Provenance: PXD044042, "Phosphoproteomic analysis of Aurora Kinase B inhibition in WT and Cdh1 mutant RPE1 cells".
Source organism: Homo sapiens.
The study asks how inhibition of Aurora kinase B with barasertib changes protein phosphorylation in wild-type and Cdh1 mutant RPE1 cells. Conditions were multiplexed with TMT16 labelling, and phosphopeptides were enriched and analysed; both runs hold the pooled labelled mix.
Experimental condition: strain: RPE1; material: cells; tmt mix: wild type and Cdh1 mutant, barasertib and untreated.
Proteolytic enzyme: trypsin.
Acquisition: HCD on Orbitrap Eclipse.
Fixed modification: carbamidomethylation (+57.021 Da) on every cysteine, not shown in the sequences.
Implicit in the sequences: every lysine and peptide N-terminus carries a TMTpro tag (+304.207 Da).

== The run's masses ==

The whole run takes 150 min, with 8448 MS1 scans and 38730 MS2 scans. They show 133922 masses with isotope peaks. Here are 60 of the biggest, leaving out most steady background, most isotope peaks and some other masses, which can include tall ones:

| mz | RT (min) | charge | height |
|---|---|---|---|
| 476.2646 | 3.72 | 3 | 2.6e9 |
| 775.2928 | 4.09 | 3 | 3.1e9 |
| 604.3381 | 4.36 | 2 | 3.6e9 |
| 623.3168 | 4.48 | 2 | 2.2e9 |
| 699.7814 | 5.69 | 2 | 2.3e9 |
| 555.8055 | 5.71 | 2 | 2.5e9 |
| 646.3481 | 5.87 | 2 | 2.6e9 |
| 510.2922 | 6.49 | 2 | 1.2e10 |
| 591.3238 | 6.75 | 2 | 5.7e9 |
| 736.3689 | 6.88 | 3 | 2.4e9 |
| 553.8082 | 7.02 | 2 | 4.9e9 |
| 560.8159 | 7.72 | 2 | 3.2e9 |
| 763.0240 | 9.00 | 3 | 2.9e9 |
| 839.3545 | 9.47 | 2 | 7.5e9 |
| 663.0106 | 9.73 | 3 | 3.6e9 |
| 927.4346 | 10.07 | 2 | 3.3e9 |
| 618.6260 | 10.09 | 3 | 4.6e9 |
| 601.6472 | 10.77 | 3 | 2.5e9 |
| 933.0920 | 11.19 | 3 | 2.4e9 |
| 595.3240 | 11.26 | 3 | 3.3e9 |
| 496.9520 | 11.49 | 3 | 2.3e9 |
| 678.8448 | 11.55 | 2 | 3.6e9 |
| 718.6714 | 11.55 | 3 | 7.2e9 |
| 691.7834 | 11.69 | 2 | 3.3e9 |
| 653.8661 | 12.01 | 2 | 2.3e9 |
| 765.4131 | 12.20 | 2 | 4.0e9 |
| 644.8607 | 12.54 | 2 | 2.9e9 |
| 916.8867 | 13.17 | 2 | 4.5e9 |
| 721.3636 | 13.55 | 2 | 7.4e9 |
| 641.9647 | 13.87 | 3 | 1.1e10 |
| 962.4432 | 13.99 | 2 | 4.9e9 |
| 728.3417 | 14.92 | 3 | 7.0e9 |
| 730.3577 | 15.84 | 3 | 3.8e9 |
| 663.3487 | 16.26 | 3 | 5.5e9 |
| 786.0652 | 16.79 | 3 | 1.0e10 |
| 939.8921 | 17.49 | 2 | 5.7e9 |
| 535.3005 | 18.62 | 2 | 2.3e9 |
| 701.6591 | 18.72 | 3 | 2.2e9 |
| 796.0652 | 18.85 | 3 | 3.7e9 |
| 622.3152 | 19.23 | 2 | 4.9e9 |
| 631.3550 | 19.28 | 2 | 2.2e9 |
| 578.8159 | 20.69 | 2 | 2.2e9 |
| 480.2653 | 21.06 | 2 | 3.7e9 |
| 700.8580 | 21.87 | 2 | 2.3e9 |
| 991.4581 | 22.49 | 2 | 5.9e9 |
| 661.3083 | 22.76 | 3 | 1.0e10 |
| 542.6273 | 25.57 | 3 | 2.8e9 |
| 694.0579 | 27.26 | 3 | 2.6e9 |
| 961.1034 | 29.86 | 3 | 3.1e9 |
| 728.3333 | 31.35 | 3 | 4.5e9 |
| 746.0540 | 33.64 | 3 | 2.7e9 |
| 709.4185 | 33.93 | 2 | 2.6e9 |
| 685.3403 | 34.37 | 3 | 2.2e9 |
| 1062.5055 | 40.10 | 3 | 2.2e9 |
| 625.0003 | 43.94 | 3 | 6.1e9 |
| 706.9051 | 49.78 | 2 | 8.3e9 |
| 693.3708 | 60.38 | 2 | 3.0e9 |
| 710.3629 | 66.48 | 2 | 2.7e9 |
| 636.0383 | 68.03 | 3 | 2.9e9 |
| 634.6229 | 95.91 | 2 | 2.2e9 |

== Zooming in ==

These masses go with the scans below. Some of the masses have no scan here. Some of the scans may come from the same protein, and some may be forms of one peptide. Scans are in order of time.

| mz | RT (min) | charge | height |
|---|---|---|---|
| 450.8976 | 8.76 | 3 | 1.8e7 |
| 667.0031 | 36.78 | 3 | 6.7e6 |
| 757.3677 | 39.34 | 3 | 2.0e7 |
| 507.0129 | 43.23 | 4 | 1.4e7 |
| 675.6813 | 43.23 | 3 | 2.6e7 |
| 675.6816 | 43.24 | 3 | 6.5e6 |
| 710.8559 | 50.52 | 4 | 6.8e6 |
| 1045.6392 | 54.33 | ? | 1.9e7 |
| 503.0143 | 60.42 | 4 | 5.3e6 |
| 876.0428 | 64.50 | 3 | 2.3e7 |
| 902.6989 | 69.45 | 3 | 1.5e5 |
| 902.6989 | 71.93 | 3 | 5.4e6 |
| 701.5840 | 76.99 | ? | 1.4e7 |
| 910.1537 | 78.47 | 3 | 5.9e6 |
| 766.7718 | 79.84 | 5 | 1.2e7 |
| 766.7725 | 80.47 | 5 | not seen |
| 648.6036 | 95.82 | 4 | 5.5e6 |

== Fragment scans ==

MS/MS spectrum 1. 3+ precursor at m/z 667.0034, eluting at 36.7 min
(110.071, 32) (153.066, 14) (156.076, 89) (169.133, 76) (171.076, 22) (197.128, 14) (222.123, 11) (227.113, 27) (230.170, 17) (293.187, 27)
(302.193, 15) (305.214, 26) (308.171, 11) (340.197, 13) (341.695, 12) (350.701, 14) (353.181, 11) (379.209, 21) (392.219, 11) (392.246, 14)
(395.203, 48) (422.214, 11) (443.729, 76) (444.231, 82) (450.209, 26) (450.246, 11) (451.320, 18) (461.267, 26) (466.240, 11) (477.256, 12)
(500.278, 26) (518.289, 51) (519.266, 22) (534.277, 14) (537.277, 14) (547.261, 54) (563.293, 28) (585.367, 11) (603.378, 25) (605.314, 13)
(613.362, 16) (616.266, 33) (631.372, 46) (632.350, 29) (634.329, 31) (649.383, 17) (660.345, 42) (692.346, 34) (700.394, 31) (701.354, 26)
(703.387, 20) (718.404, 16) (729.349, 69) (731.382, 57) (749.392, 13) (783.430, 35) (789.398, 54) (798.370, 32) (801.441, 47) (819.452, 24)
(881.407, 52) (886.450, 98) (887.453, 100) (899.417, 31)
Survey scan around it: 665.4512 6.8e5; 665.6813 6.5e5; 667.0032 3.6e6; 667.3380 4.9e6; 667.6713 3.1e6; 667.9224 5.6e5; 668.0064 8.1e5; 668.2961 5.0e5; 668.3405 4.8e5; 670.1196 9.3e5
Putative peptide: SS(ph)GLSTPVPPSAGHLAH
Confidence: firm, 98%
From: KN motif and ankyrin repeat domain-containing protein 2 (KANK2, Q63ZY3)
Interpreted peaks:
156.076 → y1
227.113 → y2
340.197 → y3
477.256 → y4
534.277 → y5
605.314 → y6
692.346 → y7
789.398 → y8
395.203 → y8++
886.450 → y9
443.729 → y9++
392.246 → b1
616.266 → b3
729.349 → b4
461.267 → b2-H3PO4
518.289 → b3-H3PO4
631.372 → b4-H3PO4
718.404 → b5-H3PO4
798.370 → b5-H2O
819.452 → b6-H3PO4
899.417 → b6-H2O
701.354 → a4
169.133 → int PV-CO
197.128 → int PV
308.171 → int GHL
353.181 → int PPSA
379.209 → int AGHL
450.209 → int PSAGH
547.261 → int PPSAGH
563.293 → int PSAGHL
110.071 → Imm-H
305.214 → tag ion
444.231 → y9++ 13C
887.453 → y9 13C

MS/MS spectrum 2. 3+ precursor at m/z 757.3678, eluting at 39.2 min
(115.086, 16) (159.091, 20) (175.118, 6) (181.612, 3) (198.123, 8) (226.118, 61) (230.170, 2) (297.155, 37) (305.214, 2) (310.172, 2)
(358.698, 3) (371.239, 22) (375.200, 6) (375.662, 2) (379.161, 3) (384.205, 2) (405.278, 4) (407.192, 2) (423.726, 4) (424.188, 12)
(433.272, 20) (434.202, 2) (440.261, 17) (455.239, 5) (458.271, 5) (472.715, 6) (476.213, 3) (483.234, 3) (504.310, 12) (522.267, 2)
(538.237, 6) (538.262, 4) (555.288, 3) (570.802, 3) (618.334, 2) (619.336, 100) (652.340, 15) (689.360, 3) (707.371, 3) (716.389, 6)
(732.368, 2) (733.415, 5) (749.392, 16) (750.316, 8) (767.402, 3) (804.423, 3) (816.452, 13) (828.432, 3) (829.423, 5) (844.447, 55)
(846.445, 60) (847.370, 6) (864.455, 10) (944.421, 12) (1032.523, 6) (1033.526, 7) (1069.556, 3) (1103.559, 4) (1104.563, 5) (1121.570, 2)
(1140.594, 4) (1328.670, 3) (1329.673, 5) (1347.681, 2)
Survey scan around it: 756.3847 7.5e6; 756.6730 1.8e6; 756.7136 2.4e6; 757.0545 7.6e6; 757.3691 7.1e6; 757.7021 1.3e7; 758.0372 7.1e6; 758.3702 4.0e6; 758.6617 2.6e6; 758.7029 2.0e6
Putative peptide: QADPQPQAWPPPDS(ph)PVR
Confidence: firm, 99%
From: KN motif and ankyrin repeat domain-containing protein 2 (KANK2, Q63ZY3)
Interpreted peaks:
175.118 → y1
371.239 → y3
538.237 → y4
750.316 → y6
375.662 → y6++
847.370 → y7
424.188 → y7++
944.421 → y8
472.715 → y8++
433.272 → b1
504.310 → b2
619.336 → b3
716.389 → b4
844.447 → b5
1069.556 → b7
1140.594 → b8
440.261 → y4-H3PO4
555.288 → y5-H3PO4
652.340 → y6-H3PO4
749.392 → y7-H3PO4
375.200 → y7-H3PO4++
846.445 → y8-H3PO4
423.726 → y8-H3PO4++
1032.523 → y9-H3PO4
1103.559 → y10-H3PO4
1328.670 → y12-H3PO4
405.278 → a1
816.452 → a5
198.123 → int PQ-CO
226.118 → int PQ
297.155 → int PQA
407.192 → int PPPD
483.234 → int PQAW
522.267 → int PQPQA
159.091 → Imm-W
305.214 → tag ion
1033.526 → y9-H3PO4 13C
1104.563 → y10-H3PO4 13C

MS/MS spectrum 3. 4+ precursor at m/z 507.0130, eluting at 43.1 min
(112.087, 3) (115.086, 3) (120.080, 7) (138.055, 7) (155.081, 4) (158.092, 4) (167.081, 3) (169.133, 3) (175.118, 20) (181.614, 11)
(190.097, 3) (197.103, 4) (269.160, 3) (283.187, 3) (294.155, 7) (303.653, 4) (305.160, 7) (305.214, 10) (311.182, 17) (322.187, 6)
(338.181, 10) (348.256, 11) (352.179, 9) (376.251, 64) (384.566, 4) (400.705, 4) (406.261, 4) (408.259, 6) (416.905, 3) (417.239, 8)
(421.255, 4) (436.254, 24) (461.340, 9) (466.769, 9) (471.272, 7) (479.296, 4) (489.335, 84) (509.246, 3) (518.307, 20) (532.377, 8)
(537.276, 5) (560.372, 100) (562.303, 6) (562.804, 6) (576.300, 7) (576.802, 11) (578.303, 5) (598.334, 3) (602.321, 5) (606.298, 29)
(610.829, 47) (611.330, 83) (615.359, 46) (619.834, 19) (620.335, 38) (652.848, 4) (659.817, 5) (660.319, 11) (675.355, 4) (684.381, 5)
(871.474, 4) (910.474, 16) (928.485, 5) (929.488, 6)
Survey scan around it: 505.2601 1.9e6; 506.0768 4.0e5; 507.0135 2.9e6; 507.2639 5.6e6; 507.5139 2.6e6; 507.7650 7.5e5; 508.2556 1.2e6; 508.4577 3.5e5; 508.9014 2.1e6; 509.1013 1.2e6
Putative peptide: ALAM(ox)PGRPES(ph)PPVFR
Confidence: firm, 99%
From: KN motif and ankyrin repeat domain-containing protein 2 (KANK2, Q63ZY3)
Interpreted peaks:
175.118 → y1
322.187 → y2
421.255 → y3
518.307 → y4
615.359 → y5
659.817 → y11++
376.251 → b1
489.335 → b2
560.372 → b3
158.092 → y1-NH3
305.160 → y2-NH3
598.334 → y5-NH3
684.381 → y6-H3PO4
910.474 → y8-H3PO4
562.303 → y10-H3PO4++
610.829 → y11-H3PO4++
348.256 → a1
461.340 → a2
532.377 → a3
155.081 → int PG
311.182 → int PGR
537.276 → int PGRPE
112.087 → Imm-R-NH3
120.080 → Imm-F
305.214 → tag ion
562.804 → y10-H3PO4++ 13C

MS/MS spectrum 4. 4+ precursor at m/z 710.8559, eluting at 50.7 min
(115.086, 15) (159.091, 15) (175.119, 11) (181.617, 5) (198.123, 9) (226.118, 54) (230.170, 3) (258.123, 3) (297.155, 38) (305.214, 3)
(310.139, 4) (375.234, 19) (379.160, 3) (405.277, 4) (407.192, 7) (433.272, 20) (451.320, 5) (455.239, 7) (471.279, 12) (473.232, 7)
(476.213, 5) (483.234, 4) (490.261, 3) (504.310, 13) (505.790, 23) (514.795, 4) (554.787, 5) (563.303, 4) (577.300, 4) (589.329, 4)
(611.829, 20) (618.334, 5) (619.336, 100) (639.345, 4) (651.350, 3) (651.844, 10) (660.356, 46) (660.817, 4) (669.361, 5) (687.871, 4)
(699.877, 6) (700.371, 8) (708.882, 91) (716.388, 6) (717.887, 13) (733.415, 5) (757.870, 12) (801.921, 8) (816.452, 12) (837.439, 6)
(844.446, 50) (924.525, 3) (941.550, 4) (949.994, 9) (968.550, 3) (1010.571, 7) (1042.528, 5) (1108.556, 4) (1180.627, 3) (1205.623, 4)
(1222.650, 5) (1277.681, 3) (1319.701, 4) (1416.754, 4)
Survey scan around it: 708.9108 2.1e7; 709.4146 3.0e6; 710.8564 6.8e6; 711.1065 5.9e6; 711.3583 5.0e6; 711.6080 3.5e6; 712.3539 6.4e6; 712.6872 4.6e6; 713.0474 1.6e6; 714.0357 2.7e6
Relative to scan 2, this peptide measures about 570.31 Da heavier. Recurring here: that scan's b1, b2, b3, b4, b5 and y1. Moved by the same mass, divided by the ion's charge: that scan's y3 to 941.550 (y8 here), y4 to 1108.556 (y9 here), y6++ to 660.817 (y11++ here), y8++ to 757.870 (y13++ here).
Putative peptide: QADPQPQAWPPPDS(ph)PVRVDTVR
Confidence: firm, 99%
From: KN motif and ankyrin repeat domain-containing protein 2 (KANK2, Q63ZY3)
Interpreted peaks:
175.119 → y1
375.234 → y3
490.261 → y4
589.329 → y5
941.550 → y8
471.279 → y8++
1108.556 → y9
660.817 → y11++
473.232 → y12+++
757.870 → y13++
433.272 → b1
504.310 → b2
619.336 → b3
716.388 → b4
844.446 → b5
924.525 → y8-NH3
1010.571 → y9-H3PO4
505.790 → y9-H3PO4++
563.303 → y10-H3PO4++
1222.650 → y11-H3PO4
611.829 → y11-H3PO4++
1319.701 → y12-H3PO4
660.356 → y12-H3PO4++
1416.754 → y13-H3PO4
708.882 → y13-H3PO4++
801.921 → y14-H3PO4++
837.439 → y15-H3PO4++
949.994 → y17-H3PO4++
405.277 → a1
816.452 → a5
198.123 → int PQ-CO
226.118 → int PQ
258.123 → int AW
297.155 → int PQA
310.139 → int PPD
407.192 → int PPPD
483.234 → int PQAW
159.091 → Imm-W
305.214 → tag ion

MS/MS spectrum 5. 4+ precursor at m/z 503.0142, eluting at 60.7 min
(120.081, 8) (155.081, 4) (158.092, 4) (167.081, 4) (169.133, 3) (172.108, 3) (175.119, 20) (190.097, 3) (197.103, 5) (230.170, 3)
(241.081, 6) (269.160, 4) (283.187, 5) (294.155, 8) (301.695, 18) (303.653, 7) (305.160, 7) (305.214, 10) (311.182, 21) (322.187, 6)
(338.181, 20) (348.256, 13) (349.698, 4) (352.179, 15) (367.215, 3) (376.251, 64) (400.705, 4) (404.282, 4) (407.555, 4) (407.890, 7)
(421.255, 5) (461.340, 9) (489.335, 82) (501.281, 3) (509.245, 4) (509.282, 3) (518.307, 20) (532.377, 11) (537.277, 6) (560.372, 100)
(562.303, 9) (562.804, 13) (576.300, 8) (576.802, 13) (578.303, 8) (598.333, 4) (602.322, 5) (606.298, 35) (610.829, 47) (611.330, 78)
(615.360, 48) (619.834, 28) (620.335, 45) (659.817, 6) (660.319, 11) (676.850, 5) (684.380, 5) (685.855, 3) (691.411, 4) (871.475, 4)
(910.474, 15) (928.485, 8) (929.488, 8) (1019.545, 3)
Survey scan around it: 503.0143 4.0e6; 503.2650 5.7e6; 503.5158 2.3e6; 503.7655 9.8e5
Relative to scan 3, the neutral mass is about 16.00 Da lighter. Shared peaks include that scan's b2, b3, y1, y2, y3, y4, y5 and y11++.
Putative peptide: ALAMPGRPES(ph)PPVFR
Confidence: firm, 99%
From: KN motif and ankyrin repeat domain-containing protein 2 (KANK2, Q63ZY3)
Interpreted peaks:
175.119 → y1
322.187 → y2
421.255 → y3
518.307 → y4
615.360 → y5
659.817 → y11++
376.251 → b1
489.335 → b2
560.372 → b3
691.411 → b4
158.092 → y1-NH3
305.160 → y2-NH3
501.281 → y4-NH3
598.333 → y5-NH3
684.380 → y6-H3PO4
910.474 → y8-H3PO4
562.303 → y10-H3PO4++
610.829 → y11-H3PO4++
348.256 → a1
461.340 → a2
532.377 → a3
155.081 → int PG
311.182 → int PGR
537.277 → int PGRPE
120.081 → Imm-F
305.214 → tag ion

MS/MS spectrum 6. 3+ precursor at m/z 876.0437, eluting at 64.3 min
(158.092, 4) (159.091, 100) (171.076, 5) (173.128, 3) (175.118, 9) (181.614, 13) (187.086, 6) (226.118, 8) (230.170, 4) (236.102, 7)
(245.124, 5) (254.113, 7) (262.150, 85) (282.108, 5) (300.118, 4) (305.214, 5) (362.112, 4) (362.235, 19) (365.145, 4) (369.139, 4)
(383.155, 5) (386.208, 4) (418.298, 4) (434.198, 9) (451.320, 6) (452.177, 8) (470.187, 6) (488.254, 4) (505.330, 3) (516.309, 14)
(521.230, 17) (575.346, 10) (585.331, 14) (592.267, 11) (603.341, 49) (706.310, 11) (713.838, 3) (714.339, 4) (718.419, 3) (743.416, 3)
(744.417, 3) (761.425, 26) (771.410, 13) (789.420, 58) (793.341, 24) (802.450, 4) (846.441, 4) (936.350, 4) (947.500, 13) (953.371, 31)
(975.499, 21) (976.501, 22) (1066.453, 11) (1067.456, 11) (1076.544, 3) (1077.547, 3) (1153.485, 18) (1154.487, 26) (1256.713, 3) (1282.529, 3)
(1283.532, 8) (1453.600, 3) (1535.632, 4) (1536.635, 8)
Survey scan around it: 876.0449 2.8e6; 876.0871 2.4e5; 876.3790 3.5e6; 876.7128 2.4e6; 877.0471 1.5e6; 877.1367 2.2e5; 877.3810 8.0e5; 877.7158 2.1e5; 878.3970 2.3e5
Putative peptide: GPGSWWTS(ph)TESLCSNASGDSR
Confidence: fair, 70%
Close rivals: GPGSWWTST(ph)ESLCSNASGDSR, speculative, 25%
Too few site-determining ions to place the modification firmly.
From: KN motif and ankyrin repeat domain-containing protein 2 (KANK2, Q63ZY3)
Interpreted peaks (best match):
175.118 → y1
262.150 → y2
434.198 → y4
521.230 → y5
592.267 → y6
706.310 → y7
793.341 → y8
953.371 → y9
1066.453 → y10
1153.485 → y11
1282.529 → y12
362.235 → b1
516.309 → b3
603.341 → b4
789.420 → b5
975.499 → b6
1076.544 → b7
158.092 → y1-NH3
245.124 → y2-NH3
936.350 → y9-NH3
585.331 → b4-H2O
771.410 → b5-H2O
575.346 → a4
761.425 → a5
947.500 → a6
362.112 → int CSN
159.091 → Imm-W
305.214 → tag ion
976.501 → b6 13C
1067.456 → y10 13C
1077.547 → b7 13C
1154.487 → y11 13C

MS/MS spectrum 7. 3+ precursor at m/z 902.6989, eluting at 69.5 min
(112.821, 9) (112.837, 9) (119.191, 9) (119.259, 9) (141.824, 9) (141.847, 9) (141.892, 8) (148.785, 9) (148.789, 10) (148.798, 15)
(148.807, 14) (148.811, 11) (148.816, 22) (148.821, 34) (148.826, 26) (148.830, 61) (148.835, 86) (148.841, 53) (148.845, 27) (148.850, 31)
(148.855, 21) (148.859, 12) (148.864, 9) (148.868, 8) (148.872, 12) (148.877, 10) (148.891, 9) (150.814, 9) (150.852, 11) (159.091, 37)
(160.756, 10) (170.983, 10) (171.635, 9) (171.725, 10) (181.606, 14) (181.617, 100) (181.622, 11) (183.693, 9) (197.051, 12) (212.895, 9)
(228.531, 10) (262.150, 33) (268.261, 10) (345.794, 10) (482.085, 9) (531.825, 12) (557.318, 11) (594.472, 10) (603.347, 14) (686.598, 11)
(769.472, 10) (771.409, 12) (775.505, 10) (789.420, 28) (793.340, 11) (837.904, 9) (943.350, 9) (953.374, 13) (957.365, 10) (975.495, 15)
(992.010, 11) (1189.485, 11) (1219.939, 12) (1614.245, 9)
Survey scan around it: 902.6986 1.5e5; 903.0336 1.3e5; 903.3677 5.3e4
Putative peptide: GPGSWWTS(ph)TES(ph)LCSNASGDSR
Confidence: speculative, 30%
Close rivals: GPGSWWTST(ph)ES(ph)LCSNASGDSR, speculative, 15%; GPGSWWTS(ph)T(ph)ESLCSNASGDSR, speculative, 15%; GPGSWWT(ph)STES(ph)LCSNASGDSR, speculative, 15%; something unlisted, speculative, 25%
Too few site-determining ions to place the modification firmly.
From: KN motif and ankyrin repeat domain-containing protein 2 (KANK2, Q63ZY3), if the peptide is right
Interpreted peaks (best match):
262.150 → y2
793.340 → y8
953.374 → y9
603.347 → b4
789.420 → b5
975.495 → b6
771.409 → b5-H2O
159.091 → Imm-W

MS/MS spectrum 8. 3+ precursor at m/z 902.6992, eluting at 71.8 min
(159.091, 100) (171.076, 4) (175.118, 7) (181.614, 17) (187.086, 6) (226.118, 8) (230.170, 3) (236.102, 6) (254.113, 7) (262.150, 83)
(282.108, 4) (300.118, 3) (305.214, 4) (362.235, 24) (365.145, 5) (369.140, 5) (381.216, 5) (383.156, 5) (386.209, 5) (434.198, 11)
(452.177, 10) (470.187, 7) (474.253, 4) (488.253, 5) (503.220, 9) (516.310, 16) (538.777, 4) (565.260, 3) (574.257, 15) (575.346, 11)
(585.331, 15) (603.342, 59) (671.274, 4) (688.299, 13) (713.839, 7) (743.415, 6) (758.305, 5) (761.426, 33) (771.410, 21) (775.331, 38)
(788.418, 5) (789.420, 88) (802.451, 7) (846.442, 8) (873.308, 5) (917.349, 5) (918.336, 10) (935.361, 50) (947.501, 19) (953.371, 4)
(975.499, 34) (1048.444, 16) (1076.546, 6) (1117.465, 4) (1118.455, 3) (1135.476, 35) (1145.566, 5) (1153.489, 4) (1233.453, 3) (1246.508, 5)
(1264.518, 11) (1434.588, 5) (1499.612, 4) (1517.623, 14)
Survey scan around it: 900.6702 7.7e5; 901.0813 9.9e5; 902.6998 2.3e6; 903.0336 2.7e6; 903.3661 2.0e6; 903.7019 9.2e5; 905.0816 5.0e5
Putative peptide: GPGSWWTS(ph)TESLCSNAS(ph)GDSR
Confidence: good, 85%
Close rivals: GPGSWWTST(ph)ESLCSNAS(ph)GDSR, speculative, 15%
Too few site-determining ions to place the modification firmly.
From: KN motif and ankyrin repeat domain-containing protein 2 (KANK2, Q63ZY3)
Interpreted peaks (best match):
175.118 → y1
262.150 → y2
434.198 → y4
873.308 → y8
1233.453 → y11
362.235 → b1
516.310 → b3
603.342 → b4
789.420 → b5
975.499 → b6
1076.546 → b7
503.220 → y5-H3PO4
574.257 → y6-H3PO4
688.299 → y7-H3PO4
775.331 → y8-H3PO4
935.361 → y9-H3PO4
1048.444 → y10-H3PO4
1135.476 → y11-H3PO4
1264.518 → y12-H3PO4
585.331 → b4-H2O
771.410 → b5-H2O
1145.566 → b8-H3PO4
575.346 → a4
761.426 → a5
947.501 → a6
159.091 → Imm-W
305.214 → tag ion

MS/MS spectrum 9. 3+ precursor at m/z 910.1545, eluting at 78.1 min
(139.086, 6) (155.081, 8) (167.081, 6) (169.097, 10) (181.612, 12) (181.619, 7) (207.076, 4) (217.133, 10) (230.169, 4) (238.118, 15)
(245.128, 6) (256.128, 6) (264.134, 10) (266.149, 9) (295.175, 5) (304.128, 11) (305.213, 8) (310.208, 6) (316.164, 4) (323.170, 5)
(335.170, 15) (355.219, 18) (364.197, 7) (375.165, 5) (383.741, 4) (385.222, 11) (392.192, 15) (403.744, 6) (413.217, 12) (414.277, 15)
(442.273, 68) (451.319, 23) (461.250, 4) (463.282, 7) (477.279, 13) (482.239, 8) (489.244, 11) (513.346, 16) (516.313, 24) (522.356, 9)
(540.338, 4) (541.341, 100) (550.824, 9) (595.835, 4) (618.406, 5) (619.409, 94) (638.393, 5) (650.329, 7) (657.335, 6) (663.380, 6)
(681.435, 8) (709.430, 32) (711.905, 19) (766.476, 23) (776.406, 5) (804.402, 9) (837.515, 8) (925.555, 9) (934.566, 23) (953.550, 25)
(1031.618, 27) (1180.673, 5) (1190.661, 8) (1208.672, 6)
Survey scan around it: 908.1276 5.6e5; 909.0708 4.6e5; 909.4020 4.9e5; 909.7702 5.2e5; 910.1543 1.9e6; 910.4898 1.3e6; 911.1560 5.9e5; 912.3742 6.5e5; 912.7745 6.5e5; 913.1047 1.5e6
Putative peptide: HVPAPFPGTPGPAS(ph)PPAFPAK
Confidence: firm, 98%
From: KN motif and ankyrin repeat domain-containing protein 2 (KANK2, Q63ZY3)
Interpreted peaks:
451.319 → y1
522.356 → y2
619.409 → y3
310.208 → y3++
766.476 → y4
383.741 → y4++
837.515 → y5
934.566 → y6
1031.618 → y7
516.313 → y7++
442.273 → b1
541.341 → b2
638.393 → b3
709.430 → b4
355.219 → b4++
403.744 → b5++
953.550 → b6
477.279 → b6++
1208.672 → b9
550.824 → y8-H3PO4++
663.380 → y11-H3PO4++
711.905 → y12-H3PO4++
1190.661 → b9-H2O
595.835 → b9-H2O++
414.277 → a1
513.346 → a2
681.435 → a4
925.555 → a6
1180.673 → a9
155.081 → int PG
169.097 → int PA
217.133 → int PF-CO
238.118 → int PGT-H2O
245.128 → int PF
256.128 → int PGT
266.149 → int PAP
316.164 → int APF
323.170 → int PGPA
413.217 → int PAPF
305.213 → tag ion

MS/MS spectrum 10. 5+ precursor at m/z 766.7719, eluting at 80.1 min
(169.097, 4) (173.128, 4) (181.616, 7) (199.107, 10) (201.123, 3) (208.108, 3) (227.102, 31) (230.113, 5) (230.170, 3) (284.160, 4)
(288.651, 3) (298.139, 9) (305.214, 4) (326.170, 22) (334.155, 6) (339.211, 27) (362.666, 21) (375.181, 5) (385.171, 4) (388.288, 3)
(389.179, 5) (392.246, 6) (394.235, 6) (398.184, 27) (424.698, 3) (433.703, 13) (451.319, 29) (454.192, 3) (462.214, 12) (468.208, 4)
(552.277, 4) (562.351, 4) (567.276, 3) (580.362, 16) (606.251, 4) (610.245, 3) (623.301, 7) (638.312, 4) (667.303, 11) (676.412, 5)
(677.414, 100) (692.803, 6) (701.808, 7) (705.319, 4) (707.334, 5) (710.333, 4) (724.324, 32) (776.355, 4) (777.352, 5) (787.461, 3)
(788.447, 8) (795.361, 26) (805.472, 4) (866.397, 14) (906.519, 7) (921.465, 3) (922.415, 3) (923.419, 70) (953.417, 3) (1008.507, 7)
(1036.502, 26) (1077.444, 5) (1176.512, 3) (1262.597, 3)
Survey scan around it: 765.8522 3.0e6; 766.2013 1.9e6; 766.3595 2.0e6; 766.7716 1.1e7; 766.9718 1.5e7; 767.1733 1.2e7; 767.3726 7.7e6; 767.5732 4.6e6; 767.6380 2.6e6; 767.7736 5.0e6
Putative peptide: SCDGAAGLPEVPAESSSS(ph)PPGSEVASLTQPEK
Confidence: tentative, 40%
Close rivals: SCDGAAGLPEVPAESSSSPPGSEVAS(ph)LTQPEK, speculative, 15%; SCDGAAGLPEVPAES(ph)SSSPPGSEVASLTQPEK, speculative, 10%; SCDGAAGLPEVPAESSS(ph)SPPGSEVASLTQPEK, speculative, 10%; something unlisted, speculative, 25%
Too few site-determining ions to place the modification firmly.
From: KN motif and ankyrin repeat domain-containing protein 2 (KANK2, Q63ZY3), if the peptide is right
Interpreted peaks (best match):
451.319 → y1
580.362 → y2
677.414 → y3
339.211 → y3++
805.472 → y4
906.519 → y5
392.246 → b1
552.277 → b2
667.303 → b3
724.324 → b4
795.361 → b5
866.397 → b6
923.419 → b7
1036.502 → b8
1262.597 → b10
562.351 → y2-H2O
787.461 → y4-H2O
788.447 → y4-NH3
394.235 → y4-H2O++
777.352 → b5-H2O
1008.507 → a8
169.097 → int PA
173.128 → int SL-CO
199.107 → int PE-CO
201.123 → int SL
227.102 → int PE
230.113 → int TQ
298.139 → int PAE
326.170 → int PEV
385.171 → int PAES
468.208 → int PPGSE
567.276 → int PPGSEV
623.301 → int PEVPAE
305.214 → tag ion

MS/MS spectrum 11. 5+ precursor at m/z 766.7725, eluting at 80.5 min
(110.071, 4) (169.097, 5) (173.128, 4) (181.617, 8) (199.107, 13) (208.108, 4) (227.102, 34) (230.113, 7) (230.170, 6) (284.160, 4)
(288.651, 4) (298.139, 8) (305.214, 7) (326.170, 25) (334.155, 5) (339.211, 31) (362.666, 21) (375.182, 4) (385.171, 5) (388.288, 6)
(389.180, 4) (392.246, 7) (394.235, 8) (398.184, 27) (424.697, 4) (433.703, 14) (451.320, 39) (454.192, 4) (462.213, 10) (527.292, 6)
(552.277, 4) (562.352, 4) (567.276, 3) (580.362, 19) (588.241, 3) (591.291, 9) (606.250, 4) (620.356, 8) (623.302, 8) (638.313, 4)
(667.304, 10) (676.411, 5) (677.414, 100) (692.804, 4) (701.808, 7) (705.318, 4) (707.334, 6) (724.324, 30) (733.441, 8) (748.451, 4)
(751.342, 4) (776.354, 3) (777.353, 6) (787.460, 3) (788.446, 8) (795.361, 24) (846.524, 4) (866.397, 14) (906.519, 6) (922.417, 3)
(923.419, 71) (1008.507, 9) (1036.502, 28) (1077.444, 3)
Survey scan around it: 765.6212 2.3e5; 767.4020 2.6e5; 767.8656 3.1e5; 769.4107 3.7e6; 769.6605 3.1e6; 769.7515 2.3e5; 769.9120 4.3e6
Putative peptide: SCDGAAGLPEVPAESSSS(ph)PPGSEVASLTQPEK
Confidence: speculative, 35%
Close rivals: SCDGAAGLPEVPAESSSSPPGSEVAS(ph)LTQPEK, speculative, 20%; SCDGAAGLPEVPAES(ph)SSSPPGSEVASLTQPEK, speculative, 10%; SCDGAAGLPEVPAESSS(ph)SPPGSEVASLTQPEK, speculative, 10%; something unlisted, speculative, 25%
Too few site-determining ions to place the modification firmly.
From: KN motif and ankyrin repeat domain-containing protein 2 (KANK2, Q63ZY3), if the peptide is right
Interpreted peaks (best match):
451.320 → y1
580.362 → y2
677.414 → y3
339.211 → y3++
906.519 → y5
392.246 → b1
552.277 → b2
667.304 → b3
724.324 → b4
795.361 → b5
866.397 → b6
923.419 → b7
1036.502 → b8
562.352 → y2-H2O
787.460 → y4-H2O
788.446 → y4-NH3
394.235 → y4-H2O++
777.353 → b5-H2O
1008.507 → a8
169.097 → int PA
199.107 → int PE-CO
227.102 → int PE
230.113 → int TQ
298.139 → int PAE
326.170 → int PEV
385.171 → int PAES
567.276 → int PPGSEV
623.302 → int PEVPAE
305.214 → tag ion

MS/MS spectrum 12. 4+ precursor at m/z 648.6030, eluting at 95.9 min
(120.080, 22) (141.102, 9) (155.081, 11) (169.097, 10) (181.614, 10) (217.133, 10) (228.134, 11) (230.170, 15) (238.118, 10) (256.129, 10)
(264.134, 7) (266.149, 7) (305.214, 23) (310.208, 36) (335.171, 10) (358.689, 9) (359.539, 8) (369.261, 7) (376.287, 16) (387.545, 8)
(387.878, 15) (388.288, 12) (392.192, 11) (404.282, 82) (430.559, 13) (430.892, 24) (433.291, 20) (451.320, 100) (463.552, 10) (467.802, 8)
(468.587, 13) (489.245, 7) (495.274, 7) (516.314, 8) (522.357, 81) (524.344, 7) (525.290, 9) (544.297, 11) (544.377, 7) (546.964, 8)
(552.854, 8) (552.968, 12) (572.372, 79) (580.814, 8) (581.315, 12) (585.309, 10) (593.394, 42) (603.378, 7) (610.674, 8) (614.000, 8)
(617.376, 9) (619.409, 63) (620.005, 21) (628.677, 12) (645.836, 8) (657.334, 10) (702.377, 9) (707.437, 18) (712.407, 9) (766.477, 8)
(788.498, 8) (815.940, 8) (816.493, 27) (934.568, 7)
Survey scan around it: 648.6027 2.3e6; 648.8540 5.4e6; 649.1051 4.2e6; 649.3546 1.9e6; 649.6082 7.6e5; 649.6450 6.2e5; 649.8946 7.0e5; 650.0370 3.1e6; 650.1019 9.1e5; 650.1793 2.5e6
Relative to scan 9, the neutral mass is about 137.06 Da lighter. Shared peaks include scan 9's y1, y2, y3, y3++, y4, y6 and y7++. Shifted by that mass: scan 9's b2 to 404.282 (b1 here), b4 to 572.372 (b3 here), b6 to 816.493 (b5 here).
Putative peptide: VPAPFPGT(ph)PGPASPPAFPAK
Confidence: tentative, 50%
Close rivals: VPAPFPGTPGPAS(ph)PPAFPAK, tentative, 40%
Too few site-determining ions to place the modification firmly.
From: KN motif and ankyrin repeat domain-containing protein 2 (KANK2, Q63ZY3)
Interpreted peaks (best match):
451.320 → y1
522.357 → y2
619.409 → y3
310.208 → y3++
766.477 → y4
934.568 → y6
516.314 → y7++
404.282 → b1
572.372 → b3
816.493 → b5
376.287 → a1
544.377 → a3
788.498 → a5
141.102 → int PA-CO
155.081 → int PG
169.097 → int PA
238.118 → int PAS-H2O
256.129 → int PAS
266.149 → int PAP
120.080 → Imm-F
305.214 → tag ion

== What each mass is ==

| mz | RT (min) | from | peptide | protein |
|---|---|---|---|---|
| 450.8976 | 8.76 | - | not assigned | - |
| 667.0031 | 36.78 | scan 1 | SS(ph)GLSTPVPPSAGHLAH | KANK2 |
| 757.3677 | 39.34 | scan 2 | QADPQPQAWPPPDS(ph)PVR | KANK2 |
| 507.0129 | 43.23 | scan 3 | ALAM(ox)PGRPES(ph)PPVFR | KANK2 |
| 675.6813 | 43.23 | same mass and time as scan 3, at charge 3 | ALAM(ox)PGRPES(ph)PPVFR | KANK2 |
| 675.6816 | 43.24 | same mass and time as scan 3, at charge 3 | ALAM(ox)PGRPES(ph)PPVFR | KANK2 |
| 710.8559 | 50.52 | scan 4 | QADPQPQAWPPPDS(ph)PVRVDTVR | KANK2 |
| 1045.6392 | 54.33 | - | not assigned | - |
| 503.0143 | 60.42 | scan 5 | ALAMPGRPES(ph)PPVFR | KANK2 |
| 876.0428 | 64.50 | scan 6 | GPGSWWTS(ph)TESLCSNASGDSR (site uncertain) | KANK2 |
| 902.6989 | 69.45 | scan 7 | GPGSWWTS(ph)TES(ph)LCSNASGDSR (only a guess) | KANK2, if the peptide is right |
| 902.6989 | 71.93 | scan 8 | GPGSWWTS(ph)TESLCSNAS(ph)GDSR (site uncertain) | KANK2 |
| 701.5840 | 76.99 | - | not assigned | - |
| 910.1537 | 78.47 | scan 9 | HVPAPFPGTPGPAS(ph)PPAFPAK | KANK2 |
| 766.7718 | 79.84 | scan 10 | SCDGAAGLPEVPAESSSS(ph)PPGSEVASLTQPEK (only a guess) | KANK2, if the peptide is right |
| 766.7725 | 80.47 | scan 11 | SCDGAAGLPEVPAESSSS(ph)PPGSEVASLTQPEK (only a guess) | KANK2, if the peptide is right |
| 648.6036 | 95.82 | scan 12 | VPAPFPGT(ph)PGPASPPAFPAK (site uncertain) | KANK2 |

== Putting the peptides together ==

- Scans 1, 2, 3, 4, 5, 6, 8, 9 and 12: 7 peptides of KN motif and ankyrin repeat domain-containing protein 2 (KANK2, Q63ZY3). These scans cover residues 6-26, 76-96, 171-187, 310-331 and 366-380 of its 851 residues. Scans 7, 10 and 11 may belong here too.